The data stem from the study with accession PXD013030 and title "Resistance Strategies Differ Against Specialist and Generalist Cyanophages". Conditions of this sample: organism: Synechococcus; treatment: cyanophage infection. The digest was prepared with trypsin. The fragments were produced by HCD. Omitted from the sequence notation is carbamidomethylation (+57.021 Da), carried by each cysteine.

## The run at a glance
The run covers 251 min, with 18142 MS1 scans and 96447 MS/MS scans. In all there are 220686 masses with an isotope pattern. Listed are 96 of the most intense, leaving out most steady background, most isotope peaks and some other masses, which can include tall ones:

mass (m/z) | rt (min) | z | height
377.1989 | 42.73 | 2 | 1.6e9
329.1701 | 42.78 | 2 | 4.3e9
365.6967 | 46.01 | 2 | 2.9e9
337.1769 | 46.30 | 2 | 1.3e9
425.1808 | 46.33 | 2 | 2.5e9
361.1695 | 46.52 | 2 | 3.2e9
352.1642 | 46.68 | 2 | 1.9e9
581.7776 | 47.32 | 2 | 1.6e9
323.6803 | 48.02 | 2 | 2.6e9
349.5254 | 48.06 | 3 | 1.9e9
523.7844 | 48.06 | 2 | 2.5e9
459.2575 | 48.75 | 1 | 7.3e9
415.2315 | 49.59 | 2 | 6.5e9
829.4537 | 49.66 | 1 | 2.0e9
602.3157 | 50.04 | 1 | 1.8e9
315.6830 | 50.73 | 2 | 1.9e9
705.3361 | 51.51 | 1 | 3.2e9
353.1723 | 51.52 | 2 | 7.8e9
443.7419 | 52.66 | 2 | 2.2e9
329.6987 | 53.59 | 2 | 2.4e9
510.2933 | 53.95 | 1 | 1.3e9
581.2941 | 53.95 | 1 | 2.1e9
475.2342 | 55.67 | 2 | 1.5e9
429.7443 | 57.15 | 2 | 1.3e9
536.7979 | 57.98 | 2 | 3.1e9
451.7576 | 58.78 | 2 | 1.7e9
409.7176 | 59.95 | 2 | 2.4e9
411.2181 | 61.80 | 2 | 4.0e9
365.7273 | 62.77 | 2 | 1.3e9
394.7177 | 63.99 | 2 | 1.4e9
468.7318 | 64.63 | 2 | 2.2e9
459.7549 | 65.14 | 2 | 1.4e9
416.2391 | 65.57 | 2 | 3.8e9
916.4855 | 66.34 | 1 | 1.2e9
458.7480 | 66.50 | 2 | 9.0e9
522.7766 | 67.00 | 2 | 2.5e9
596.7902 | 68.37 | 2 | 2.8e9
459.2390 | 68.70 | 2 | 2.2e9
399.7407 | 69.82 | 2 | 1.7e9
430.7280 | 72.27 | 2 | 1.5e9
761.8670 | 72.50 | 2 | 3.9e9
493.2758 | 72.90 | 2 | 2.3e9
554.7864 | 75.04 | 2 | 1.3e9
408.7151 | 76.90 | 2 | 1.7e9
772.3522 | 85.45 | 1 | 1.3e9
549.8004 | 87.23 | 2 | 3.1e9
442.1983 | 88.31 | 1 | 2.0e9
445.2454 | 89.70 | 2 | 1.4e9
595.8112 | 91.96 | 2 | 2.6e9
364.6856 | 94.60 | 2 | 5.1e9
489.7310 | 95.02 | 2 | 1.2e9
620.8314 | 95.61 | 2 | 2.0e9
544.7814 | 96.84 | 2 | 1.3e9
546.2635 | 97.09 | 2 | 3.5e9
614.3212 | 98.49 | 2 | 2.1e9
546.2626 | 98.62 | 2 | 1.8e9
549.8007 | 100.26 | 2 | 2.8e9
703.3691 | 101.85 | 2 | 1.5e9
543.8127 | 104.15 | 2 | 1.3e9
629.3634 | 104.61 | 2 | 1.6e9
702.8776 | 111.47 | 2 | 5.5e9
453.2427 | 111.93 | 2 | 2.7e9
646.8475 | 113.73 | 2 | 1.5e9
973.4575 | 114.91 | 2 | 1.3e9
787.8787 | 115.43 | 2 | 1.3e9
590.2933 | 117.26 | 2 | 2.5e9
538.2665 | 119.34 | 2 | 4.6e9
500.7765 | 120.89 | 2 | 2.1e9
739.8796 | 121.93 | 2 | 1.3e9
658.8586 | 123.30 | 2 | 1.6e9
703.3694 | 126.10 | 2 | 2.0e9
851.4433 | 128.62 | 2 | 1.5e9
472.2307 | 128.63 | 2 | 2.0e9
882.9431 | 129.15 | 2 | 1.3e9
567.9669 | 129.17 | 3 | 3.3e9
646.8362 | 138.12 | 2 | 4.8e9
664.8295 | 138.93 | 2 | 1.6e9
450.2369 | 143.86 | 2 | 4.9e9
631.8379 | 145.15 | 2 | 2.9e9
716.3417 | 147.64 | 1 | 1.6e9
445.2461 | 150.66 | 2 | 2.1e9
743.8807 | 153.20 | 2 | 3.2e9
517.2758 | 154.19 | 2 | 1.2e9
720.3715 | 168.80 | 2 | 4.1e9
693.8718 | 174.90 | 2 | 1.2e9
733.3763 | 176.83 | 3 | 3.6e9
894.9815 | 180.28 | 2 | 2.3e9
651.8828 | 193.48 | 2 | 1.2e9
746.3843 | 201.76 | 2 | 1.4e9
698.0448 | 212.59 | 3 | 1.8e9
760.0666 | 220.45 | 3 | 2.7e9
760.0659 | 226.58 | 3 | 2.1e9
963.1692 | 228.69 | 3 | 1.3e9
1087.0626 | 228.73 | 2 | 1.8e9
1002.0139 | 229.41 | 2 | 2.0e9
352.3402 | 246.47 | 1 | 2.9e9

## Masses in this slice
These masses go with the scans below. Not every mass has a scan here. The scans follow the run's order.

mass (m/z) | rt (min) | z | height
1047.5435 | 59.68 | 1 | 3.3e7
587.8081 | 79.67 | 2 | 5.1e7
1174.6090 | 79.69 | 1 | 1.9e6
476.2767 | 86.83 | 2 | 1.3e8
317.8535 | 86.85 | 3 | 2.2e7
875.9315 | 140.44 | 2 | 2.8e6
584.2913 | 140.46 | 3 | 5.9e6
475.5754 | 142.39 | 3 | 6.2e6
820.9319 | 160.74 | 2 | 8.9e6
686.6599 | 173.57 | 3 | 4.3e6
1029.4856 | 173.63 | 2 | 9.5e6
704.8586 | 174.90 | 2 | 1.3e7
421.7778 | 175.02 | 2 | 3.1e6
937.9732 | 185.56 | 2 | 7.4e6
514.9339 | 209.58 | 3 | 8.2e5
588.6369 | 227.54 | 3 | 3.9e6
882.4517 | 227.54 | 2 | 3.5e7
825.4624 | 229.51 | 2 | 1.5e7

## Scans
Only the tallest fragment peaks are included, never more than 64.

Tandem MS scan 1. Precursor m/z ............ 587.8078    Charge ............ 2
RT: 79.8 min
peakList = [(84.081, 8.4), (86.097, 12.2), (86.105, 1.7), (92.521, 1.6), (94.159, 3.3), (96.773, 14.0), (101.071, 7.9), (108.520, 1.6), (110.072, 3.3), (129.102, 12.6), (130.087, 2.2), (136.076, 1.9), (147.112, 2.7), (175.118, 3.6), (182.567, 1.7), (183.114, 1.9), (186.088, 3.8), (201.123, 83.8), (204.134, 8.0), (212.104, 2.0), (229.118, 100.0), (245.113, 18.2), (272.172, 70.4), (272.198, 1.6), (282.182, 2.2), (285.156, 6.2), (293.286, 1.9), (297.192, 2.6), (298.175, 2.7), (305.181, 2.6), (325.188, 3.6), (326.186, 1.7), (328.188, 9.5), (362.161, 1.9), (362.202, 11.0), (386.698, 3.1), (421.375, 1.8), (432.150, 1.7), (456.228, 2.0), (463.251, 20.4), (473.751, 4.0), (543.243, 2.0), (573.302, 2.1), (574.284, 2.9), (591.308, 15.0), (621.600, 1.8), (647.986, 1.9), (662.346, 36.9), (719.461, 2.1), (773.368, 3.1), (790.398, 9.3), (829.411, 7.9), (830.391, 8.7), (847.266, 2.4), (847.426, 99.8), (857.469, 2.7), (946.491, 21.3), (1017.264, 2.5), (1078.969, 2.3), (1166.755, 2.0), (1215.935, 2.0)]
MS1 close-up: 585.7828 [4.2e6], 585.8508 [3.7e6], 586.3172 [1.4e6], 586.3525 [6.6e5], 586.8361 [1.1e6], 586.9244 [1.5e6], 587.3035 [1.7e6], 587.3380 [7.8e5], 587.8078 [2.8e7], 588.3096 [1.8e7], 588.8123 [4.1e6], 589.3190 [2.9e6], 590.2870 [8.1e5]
Rank 1: DLVGQAQTGTGK, 0.99
Explained peaks: 229.118 -> b_2 | 847.426 -> y_9 | 201.123 -> a_2 | 662.346 -> y_7 | 946.491 -> y_10 | 463.251 -> y_5 | 591.308 -> y_6 | 129.102 -> y_1-H2O | 86.097 -> imm. L/I | 362.202 -> y_4 | 328.188 -> b_3 | 790.398 -> y_8 | 830.391 -> y_9-NH3 | 84.081 -> imm. K-NH3 | 204.134 -> y_2 | 101.071 -> imm. Q | 829.411 -> y_9-H2O | 285.156 -> int VGQ | 473.751 -> y_10 2+ | 186.088 -> int GQ | 386.698 -> y_8-H2O 2+ | 574.284 -> y_6-NH3 | 147.112 -> y_1 | 305.181 -> y_3 | 130.087 -> y_1-NH3 | 573.302 -> y_6-H2O

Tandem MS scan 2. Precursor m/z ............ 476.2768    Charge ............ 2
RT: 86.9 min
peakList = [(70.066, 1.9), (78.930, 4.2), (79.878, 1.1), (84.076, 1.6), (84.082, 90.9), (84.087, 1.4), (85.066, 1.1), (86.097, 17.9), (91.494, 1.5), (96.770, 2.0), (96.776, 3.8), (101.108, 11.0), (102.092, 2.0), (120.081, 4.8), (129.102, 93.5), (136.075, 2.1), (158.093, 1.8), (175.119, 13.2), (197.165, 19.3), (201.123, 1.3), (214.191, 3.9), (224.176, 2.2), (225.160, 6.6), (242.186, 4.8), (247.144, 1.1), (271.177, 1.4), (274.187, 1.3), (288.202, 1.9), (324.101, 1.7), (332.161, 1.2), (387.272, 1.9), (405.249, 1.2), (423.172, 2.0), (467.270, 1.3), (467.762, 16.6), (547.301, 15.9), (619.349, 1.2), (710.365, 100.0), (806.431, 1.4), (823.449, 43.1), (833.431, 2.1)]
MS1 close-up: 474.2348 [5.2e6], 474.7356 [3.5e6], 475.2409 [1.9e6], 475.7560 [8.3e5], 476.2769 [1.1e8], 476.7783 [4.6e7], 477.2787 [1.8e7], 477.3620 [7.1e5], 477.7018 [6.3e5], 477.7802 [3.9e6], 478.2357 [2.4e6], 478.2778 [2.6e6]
Rank 1: KIYCVLR, 0.99
Explained peaks: 710.365 -> y_5 | 84.082 -> imm. K-NH3 | 823.449 -> y_6 | 86.097 -> imm. L/I | 467.762 -> parent-NH3 2+ | 547.301 -> y_4 | 175.119 -> y_1 | 101.108 -> a_1 | 225.160 -> b_2-NH3 | 242.186 -> b_2 | 214.191 -> a_2 | 224.176 -> b_2-H2O | 136.075 -> imm. Y | 423.172 -> int YCV | 387.272 -> y_3 | 288.202 -> y_2 | 158.093 -> y_1-NH3 | 324.101 -> int YC | 271.177 -> y_2-NH3 | 467.270 -> parent-H2O 2+ | 405.249 -> b_3

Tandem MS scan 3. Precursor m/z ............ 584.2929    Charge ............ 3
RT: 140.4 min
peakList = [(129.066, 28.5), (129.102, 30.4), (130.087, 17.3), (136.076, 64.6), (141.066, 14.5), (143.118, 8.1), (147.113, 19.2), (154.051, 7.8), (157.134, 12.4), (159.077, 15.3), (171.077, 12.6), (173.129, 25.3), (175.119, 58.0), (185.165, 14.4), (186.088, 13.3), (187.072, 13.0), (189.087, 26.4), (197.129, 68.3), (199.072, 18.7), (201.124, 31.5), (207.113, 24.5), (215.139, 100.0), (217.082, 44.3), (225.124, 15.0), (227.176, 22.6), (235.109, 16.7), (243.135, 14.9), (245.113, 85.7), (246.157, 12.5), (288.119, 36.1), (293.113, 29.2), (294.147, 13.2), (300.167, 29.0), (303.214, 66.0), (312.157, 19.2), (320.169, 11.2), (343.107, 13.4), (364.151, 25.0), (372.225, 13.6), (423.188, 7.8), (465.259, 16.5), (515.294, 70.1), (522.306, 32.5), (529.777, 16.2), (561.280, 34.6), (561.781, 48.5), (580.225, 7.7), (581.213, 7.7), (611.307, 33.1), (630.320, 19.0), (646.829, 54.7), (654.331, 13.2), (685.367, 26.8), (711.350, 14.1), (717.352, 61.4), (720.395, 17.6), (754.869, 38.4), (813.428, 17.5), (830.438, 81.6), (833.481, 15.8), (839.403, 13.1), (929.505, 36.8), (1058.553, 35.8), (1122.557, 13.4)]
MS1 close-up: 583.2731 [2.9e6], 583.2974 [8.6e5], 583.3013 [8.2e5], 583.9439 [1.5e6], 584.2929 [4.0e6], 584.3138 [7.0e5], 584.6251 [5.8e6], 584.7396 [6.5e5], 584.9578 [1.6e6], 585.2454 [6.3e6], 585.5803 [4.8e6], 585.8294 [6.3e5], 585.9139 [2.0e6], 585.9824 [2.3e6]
Rank 1: EISEAYEVLSDPDKR, 0.90
Explained peaks: 215.139 -> a_2 | 830.438 -> y_7 | 515.294 -> y_4 | 303.214 -> y_2 | 136.076 -> imm. Y | 717.352 -> y_6 | 175.119 -> y_1 | 646.829 -> y_11 2+ | 217.082 -> int SE | 754.869 -> y_13 2+ | 929.505 -> y_8 | 288.119 -> int SEA | 1058.553 -> y_9 | 611.307 -> y_10 2+ | 201.124 -> int IS | 293.113 -> int YE | 189.087 -> int SE-CO | 173.129 -> int IS-CO | 364.151 -> int EAY | 207.113 -> int AY-CO | 312.157 -> b_3-H2O | 630.320 -> y_5 | 199.072 -> int SE-H2O | 235.109 -> int AY | 465.259 -> y_8 2+ | 529.777 -> y_9 2+ | 225.124 -> b_2-H2O | 243.135 -> b_2 | 711.350 -> y_12 2+

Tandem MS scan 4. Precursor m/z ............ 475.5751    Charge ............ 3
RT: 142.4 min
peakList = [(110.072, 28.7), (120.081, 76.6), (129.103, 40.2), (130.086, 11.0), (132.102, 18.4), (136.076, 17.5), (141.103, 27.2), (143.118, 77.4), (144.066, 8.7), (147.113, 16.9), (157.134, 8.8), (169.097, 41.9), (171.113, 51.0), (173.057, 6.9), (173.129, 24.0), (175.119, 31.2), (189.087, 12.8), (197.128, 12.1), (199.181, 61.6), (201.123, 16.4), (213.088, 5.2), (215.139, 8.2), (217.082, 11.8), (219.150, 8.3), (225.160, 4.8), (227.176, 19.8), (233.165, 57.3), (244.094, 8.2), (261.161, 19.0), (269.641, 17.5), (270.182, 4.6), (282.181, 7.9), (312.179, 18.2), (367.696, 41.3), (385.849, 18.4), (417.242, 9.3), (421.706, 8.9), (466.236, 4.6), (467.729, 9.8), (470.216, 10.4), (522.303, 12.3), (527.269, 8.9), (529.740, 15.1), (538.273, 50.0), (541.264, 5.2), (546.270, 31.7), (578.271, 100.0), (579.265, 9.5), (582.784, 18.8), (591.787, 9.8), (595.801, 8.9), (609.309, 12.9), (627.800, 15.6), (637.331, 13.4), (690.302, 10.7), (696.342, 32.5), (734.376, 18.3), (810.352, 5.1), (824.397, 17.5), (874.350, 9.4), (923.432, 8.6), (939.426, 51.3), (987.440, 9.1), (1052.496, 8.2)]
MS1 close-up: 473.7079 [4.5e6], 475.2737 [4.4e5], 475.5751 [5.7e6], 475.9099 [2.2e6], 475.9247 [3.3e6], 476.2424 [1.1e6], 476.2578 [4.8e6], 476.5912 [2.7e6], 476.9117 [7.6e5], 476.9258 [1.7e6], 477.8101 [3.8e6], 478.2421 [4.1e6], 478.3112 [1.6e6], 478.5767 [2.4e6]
Rank 1: GLVPAIEAADAM(+15.99)TK with a sodium ion in place of a proton (+21.982 Da); the site is not settled, 0.90
Explained peaks: 578.271 -> y_11 2+ | 143.118 -> a_2 | 171.113 -> b_2 | 129.103 -> y_1-H2O | 546.270 -> y_11-CH4SO 2+ | 385.849 -> y_11 3+ | 147.113 -> y_1 | 627.800 -> y_12 2+ | 529.740 -> y_10 2+ | 130.086 -> y_1-NH3 | 874.350 -> y_8 | 987.440 -> y_9 | 595.801 -> y_12-CH4SO 2+ | 282.181 -> int PAI | 466.236 -> y_4 | 270.182 -> b_3

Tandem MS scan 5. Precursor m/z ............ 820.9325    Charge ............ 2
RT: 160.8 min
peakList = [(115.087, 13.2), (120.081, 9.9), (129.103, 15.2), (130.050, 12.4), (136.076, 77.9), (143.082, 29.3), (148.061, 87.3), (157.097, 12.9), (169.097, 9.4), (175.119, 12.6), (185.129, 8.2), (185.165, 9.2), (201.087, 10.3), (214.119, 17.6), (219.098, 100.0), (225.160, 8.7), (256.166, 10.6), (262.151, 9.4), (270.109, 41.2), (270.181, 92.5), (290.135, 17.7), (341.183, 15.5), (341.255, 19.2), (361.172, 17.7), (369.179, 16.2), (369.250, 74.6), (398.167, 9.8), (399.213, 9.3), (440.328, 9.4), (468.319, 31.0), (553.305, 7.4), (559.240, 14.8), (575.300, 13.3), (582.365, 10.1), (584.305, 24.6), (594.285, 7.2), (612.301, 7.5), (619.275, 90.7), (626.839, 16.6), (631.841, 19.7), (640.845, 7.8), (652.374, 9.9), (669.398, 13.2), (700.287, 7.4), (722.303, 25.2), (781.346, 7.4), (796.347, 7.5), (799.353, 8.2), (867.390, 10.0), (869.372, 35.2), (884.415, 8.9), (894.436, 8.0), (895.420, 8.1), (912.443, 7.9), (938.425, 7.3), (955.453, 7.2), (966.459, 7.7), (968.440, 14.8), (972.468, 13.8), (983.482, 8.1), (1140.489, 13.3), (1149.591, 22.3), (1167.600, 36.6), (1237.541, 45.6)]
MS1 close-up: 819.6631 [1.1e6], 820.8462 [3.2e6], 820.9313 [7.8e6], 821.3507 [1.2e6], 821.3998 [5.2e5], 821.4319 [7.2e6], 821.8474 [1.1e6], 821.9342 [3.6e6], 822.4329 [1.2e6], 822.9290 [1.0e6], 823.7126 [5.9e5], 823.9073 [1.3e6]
Rank 1: GIVVVNSPEGNTIAAAE, 0.99
Explained peaks: 219.098 -> y_2 | 270.181 -> b_3 | 148.061 -> y_1 | 369.250 -> b_4 | 1167.600 -> b_12 | 468.319 -> b_5 | 143.082 -> int AA | 1149.591 -> b_12-H2O | 341.255 -> a_4 | 290.135 -> y_3 | 361.172 -> y_4 | 214.119 -> int VN | 972.468 -> y_10 | 575.300 -> y_6 | 669.398 -> b_7 | 115.087 -> int AA-CO | 130.050 -> y_1-H2O | 256.166 -> int IAA | 201.087 -> y_2-H2O | 582.365 -> b_6 | 398.167 -> int PEGN | 185.129 -> int IA | 612.301 -> int PEGNTI

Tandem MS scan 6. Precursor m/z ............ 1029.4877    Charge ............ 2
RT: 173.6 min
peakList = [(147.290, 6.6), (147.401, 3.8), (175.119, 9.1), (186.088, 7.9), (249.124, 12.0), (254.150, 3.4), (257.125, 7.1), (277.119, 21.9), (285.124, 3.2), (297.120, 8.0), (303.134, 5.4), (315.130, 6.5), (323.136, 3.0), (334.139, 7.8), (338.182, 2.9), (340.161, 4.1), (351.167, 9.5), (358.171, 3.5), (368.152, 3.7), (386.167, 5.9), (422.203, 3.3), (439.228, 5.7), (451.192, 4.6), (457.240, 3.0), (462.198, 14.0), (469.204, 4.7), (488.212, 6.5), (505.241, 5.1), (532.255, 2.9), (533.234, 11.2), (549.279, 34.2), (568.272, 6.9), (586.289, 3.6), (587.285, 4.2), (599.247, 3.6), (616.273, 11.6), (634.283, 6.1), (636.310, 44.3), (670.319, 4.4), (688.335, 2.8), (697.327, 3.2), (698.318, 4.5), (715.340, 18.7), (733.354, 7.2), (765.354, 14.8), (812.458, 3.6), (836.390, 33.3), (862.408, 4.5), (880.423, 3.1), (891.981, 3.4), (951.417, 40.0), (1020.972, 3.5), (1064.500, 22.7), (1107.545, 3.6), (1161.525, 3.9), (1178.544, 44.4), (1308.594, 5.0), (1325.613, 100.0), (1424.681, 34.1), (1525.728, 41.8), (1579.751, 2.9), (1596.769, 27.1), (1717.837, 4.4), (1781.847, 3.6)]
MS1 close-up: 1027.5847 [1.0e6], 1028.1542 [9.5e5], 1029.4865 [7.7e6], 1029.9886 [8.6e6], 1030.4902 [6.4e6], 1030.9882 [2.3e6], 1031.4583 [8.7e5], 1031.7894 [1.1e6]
Rank 1: FEGQATVFNLDAESPNYR, 0.99
Explained peaks: 1325.613 -> y_11 | 1178.544 -> y_10 | 636.310 -> y_5 | 1525.728 -> y_13 | 951.417 -> y_8 | 549.279 -> y_4 | 1424.681 -> y_12 | 836.390 -> y_7 | 1596.769 -> y_14 | 1064.500 -> y_9 | 277.119 -> b_2 | 715.340 -> b_7-H2O | 765.354 -> y_6 | 462.198 -> b_4 | 249.124 -> a_2 | 616.273 -> b_6-H2O | 533.234 -> b_5 | 175.119 -> y_1 | 297.120 -> int EGQ-H2O | 186.088 -> int GQ | 334.139 -> b_3 | 733.354 -> b_7 | 257.125 -> int GQA | 315.130 -> int EGQ | 634.283 -> b_6 | 386.167 -> int EGQA | 505.241 -> a_5 | 1308.594 -> y_11-NH3 | 862.408 -> b_8-H2O | 1161.525 -> y_10-NH3 | 1107.545 -> b_10 | 1781.847 -> y_16 | 1020.972 -> parent-NH3 2+ | 358.171 -> int GQAT | 880.423 -> b_8 | 338.182 -> y_2 | 1579.751 -> y_14-NH3 | 532.255 -> y_4-NH3

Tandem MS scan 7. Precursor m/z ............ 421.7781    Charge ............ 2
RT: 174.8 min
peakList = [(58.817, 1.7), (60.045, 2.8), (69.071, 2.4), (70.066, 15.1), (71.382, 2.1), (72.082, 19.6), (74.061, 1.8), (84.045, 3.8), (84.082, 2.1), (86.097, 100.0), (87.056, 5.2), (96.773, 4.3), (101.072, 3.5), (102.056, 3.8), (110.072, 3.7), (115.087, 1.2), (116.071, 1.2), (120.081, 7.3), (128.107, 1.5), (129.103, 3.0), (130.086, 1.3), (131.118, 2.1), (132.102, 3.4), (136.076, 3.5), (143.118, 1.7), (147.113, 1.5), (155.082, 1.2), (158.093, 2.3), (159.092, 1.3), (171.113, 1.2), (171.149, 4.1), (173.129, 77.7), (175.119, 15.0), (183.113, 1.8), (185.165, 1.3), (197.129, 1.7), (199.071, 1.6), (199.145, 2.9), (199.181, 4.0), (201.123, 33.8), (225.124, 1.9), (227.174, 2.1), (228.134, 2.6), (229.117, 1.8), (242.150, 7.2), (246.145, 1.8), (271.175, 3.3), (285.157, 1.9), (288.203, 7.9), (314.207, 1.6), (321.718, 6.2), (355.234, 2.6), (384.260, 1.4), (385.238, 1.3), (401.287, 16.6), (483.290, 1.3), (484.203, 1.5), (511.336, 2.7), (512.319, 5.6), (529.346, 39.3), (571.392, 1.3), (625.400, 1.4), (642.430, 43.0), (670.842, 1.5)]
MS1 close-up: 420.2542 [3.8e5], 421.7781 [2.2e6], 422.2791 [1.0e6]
Rank 1: no confident match

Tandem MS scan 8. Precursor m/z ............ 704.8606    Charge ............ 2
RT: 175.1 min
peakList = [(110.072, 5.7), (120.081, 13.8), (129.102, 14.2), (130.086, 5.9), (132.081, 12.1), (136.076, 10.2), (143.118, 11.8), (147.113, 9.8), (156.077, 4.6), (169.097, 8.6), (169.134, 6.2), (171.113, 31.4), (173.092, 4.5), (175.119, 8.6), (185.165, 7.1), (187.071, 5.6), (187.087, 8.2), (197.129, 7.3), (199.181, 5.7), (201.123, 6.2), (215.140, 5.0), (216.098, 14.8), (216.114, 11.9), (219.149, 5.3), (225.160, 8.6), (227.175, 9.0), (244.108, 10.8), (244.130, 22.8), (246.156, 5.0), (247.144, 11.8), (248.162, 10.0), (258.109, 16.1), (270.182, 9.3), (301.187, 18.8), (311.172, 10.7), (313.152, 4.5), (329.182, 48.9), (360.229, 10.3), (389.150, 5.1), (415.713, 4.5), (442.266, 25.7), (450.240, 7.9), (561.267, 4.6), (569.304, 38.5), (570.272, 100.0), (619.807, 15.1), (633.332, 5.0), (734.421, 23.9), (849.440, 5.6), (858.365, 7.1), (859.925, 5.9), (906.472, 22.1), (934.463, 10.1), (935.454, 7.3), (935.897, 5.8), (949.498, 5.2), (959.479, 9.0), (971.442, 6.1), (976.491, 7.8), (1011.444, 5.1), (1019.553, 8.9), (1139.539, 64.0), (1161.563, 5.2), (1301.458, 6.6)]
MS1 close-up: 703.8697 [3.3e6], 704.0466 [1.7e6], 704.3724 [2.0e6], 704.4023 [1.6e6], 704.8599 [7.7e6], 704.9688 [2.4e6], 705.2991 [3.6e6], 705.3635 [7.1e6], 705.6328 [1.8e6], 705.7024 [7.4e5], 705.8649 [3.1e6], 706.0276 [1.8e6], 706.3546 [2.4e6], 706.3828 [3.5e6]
Compared with scan 4, the neutral mass is about 16.00 Da lighter. The peaks in common include scan 4's b_2, b_3 and y_1. Moved by the same mass, divided by the ion's charge: scan 4's y_4 to 450.240, y_8 to 858.365, y_9 to 971.442, y_11 2+ to 570.272, y_12 2+ to 619.807.
Rank 1: GLVPAIEAADAMTK with a sodium ion in place of a proton (+21.982 Da) (unlocalised), 0.90
Explained peaks: 570.272 -> y_11 2+ | 1139.539 -> y_11 | 171.113 -> b_2 | 619.807 -> y_12 2+ | 129.102 -> y_1-H2O | 143.118 -> a_2 | 248.162 -> y_2 | 147.113 -> y_1 | 270.182 -> b_3 | 959.479 -> b_10 | 450.240 -> y_4 | 858.365 -> y_8 | 971.442 -> y_9 | 130.086 -> y_1-NH3 | 1161.563 -> b_12 | 561.267 -> y_11-H2O 2+

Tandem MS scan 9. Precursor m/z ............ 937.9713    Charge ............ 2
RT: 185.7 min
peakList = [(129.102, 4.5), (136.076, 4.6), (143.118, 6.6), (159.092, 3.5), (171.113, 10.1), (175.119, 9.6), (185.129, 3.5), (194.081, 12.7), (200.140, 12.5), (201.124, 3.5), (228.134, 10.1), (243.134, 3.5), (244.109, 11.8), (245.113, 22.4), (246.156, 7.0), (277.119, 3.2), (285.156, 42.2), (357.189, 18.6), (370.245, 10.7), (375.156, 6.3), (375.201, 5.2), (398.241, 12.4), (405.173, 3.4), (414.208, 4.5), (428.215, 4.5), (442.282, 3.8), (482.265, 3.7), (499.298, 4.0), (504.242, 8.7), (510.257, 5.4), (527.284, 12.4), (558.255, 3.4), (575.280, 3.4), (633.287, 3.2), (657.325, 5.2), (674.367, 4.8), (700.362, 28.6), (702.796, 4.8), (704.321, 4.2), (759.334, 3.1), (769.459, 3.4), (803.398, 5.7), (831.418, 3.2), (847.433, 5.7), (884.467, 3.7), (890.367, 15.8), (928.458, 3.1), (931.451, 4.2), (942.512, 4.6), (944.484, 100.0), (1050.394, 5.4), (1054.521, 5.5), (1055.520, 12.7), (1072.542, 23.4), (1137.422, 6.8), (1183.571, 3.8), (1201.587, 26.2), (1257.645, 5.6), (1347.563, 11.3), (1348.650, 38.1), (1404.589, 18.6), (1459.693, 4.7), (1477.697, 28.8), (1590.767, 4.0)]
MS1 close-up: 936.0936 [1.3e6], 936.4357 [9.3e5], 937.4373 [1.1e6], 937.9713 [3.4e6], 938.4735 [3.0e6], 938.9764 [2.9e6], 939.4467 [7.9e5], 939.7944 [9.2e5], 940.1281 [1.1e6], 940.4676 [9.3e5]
Rank 1: AVNIEFEQPFPVEEAR, 0.99
Explained peaks: 944.484 -> y_8 | 285.156 -> b_3 | 1348.650 -> y_11 | 1477.697 -> y_12 | 700.362 -> y_6 | 1201.587 -> y_10 | 1072.542 -> y_9 | 357.189 -> y_3-H2O | 1055.520 -> y_9-NH3 | 200.140 -> int NI-CO | 398.241 -> b_4 | 527.284 -> b_5 | 370.245 -> a_4 | 228.134 -> int NI | 171.113 -> b_2 | 175.119 -> y_1 | 504.242 -> y_4 | 246.156 -> y_2 | 143.118 -> a_2 | 803.398 -> b_7 | 847.433 -> y_7 | 510.257 -> b_5-NH3 | 375.201 -> y_3 | 657.325 -> b_6-NH3 | 1459.693 -> y_12-H2O | 931.451 -> b_8 | 1183.571 -> y_10-H2O | 243.134 -> int IE | 277.119 -> int EF

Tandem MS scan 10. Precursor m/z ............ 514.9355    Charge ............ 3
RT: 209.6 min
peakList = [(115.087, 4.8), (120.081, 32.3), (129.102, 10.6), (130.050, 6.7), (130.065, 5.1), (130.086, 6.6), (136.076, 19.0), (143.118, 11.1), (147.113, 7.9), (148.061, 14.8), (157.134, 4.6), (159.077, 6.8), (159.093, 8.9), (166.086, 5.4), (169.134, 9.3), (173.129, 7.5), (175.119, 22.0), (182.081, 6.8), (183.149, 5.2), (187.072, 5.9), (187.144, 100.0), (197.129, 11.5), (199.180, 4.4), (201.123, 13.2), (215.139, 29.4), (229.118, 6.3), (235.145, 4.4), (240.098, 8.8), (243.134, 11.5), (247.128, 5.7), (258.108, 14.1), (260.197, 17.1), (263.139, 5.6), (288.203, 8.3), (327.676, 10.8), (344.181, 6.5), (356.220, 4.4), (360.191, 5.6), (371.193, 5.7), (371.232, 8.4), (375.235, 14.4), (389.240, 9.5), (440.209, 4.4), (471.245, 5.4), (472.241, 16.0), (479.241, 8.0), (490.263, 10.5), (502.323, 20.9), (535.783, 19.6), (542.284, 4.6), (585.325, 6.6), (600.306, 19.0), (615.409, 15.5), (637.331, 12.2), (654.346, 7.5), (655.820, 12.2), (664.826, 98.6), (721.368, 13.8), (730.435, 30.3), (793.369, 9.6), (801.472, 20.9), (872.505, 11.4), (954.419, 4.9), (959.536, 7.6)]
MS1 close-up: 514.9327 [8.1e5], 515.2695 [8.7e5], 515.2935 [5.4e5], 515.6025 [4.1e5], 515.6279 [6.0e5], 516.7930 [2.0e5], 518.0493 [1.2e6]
Rank 1: no confident match

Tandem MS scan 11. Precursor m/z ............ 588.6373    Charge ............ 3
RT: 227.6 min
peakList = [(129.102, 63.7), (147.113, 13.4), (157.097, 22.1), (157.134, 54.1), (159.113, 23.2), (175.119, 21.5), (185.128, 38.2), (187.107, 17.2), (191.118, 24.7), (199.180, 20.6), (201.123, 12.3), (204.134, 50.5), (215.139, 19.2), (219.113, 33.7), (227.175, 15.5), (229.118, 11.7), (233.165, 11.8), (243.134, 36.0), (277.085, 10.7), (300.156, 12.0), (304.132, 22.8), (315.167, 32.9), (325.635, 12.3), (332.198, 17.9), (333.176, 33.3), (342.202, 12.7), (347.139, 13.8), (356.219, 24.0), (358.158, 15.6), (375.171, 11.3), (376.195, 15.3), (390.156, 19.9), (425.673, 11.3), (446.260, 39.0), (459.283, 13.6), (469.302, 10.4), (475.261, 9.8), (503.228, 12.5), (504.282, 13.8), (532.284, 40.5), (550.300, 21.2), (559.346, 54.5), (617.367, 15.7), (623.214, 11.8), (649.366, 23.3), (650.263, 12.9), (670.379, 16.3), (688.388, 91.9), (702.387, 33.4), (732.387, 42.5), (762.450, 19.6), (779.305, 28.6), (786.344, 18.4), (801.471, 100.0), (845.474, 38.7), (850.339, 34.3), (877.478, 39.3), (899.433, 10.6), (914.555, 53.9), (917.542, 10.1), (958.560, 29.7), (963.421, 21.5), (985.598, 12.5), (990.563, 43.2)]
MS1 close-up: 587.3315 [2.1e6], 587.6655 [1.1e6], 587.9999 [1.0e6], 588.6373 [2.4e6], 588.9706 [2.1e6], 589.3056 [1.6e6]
Rank 1: GVM(+15.99)AQM(+15.99)EALLELLEGK, 0.99
Explained peaks: 801.471 -> y_7 | 688.388 -> y_6 | 129.102 -> a_2 | 559.346 -> y_5 | 157.134 -> int AL-CO | 914.555 -> y_8 | 204.134 -> y_2 | 446.260 -> y_4 | 185.128 -> int AL | 243.134 -> int LE | 850.339 -> b_8 | 333.176 -> y_3 | 315.167 -> y_3-H2O | 779.305 -> b_7 | 356.219 -> int LLE | 304.132 -> b_3 | 157.097 -> b_2 | 963.421 -> b_9 | 199.180 -> int LL-CO | 215.139 -> int LE-CO | 786.344 -> b_8-CH4SO | 187.107 -> y_2-NH3 | 670.379 -> y_6-H2O | 227.175 -> int LL | 347.139 -> int M(+15.99)AQ | 147.113 -> y_1 | 650.263 -> b_6 | 503.228 -> b_5 | 985.598 -> y_9 | 300.156 -> int LEG | 375.171 -> b_4 | 277.085 -> int M(+15.99)E | 899.433 -> b_9-CH4SO | 469.302 -> int LLEL

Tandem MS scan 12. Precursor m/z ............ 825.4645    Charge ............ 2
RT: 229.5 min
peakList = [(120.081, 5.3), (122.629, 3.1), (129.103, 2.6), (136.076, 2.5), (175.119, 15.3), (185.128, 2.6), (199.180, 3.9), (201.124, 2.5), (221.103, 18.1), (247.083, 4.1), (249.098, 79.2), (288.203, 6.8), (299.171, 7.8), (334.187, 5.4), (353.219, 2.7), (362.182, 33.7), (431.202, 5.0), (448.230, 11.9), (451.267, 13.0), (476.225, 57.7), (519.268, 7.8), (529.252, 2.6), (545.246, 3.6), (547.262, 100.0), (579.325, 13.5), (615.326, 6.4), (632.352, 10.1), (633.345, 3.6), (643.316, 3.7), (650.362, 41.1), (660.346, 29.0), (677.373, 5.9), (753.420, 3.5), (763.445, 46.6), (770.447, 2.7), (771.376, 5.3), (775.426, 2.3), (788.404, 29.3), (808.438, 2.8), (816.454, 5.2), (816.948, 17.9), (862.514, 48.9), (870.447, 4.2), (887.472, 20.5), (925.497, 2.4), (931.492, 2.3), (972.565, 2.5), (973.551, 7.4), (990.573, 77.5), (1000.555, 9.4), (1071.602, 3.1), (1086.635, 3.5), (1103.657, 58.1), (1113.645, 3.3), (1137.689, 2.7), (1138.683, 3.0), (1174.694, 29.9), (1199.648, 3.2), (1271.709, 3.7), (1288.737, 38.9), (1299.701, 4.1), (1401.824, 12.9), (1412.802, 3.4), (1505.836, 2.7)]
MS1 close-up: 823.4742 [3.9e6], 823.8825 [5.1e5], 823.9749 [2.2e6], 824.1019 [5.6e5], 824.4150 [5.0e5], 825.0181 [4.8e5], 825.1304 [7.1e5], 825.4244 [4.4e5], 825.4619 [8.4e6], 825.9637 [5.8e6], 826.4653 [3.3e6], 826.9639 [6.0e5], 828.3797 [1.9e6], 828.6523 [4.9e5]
Rank 1: (-17.03)-QHLNALQVIAQYLR, 0.99
Explained peaks: 547.262 -> b_5 | 249.098 -> b_2 | 990.573 -> y_8 | 1103.657 -> y_9 | 476.225 -> b_4 | 862.514 -> y_7 | 763.445 -> y_6 | 650.362 -> y_5 | 1288.737 -> y_11 | 362.182 -> b_3 | 1174.694 -> y_10 | 788.404 -> b_7 | 660.346 -> b_6 | 887.472 -> b_8 | 221.103 -> a_2 | 816.948 -> parent-NH3 2+ | 175.119 -> y_1 | 579.325 -> y_4 | 451.267 -> y_3 | 1401.824 -> y_12 | 448.230 -> a_4 | 632.352 -> a_6 | 1000.555 -> b_9 | 519.268 -> a_5 | 299.171 -> int LNA | 973.551 -> y_8-NH3 | 288.203 -> y_2 | 334.187 -> a_3 | 771.376 -> b_7-NH3 | 816.454 -> parent-H2O 2+ | 870.447 -> b_8-NH3 | 1271.709 -> y_11-NH3 | 643.316 -> b_6-NH3 | 1086.635 -> y_9-NH3 | 1199.648 -> b_11 | 1071.602 -> b_10 | 529.252 -> b_5-H2O | 185.128 -> int AL | 972.565 -> a_9 | 136.076 -> imm. Y

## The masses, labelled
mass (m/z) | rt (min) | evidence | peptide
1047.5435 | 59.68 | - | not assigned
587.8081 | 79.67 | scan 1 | DLVGQAQTGTGK
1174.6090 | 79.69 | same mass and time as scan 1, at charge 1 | DLVGQAQTGTGK
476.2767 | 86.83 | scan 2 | KIYCVLR
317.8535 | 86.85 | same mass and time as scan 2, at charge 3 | KIYCVLR
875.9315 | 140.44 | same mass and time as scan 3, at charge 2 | EISEAYEVLSDPDKR
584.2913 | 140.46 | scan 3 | EISEAYEVLSDPDKR
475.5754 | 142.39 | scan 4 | GLVPAIEAADAM(+15.99)TK plus a sodium ion in place of a proton (+21.982 Da), site not determined
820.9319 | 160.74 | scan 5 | GIVVVNSPEGNTIAAAE
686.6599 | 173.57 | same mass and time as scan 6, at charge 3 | FEGQATVFNLDAESPNYR
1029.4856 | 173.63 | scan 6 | FEGQATVFNLDAESPNYR
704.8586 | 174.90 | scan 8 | GLVPAIEAADAMTK with a sodium ion in place of a proton (+21.982 Da) (unlocalised)
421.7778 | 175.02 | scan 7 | not assigned
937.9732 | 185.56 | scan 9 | AVNIEFEQPFPVEEAR
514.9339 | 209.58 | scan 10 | not assigned
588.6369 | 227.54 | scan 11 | GVM(+15.99)AQM(+15.99)EALLELLEGK
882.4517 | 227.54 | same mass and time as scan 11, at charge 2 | GVM(+15.99)AQM(+15.99)EALLELLEGK
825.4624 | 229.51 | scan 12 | (-17.03)-QHLNALQVIAQYLR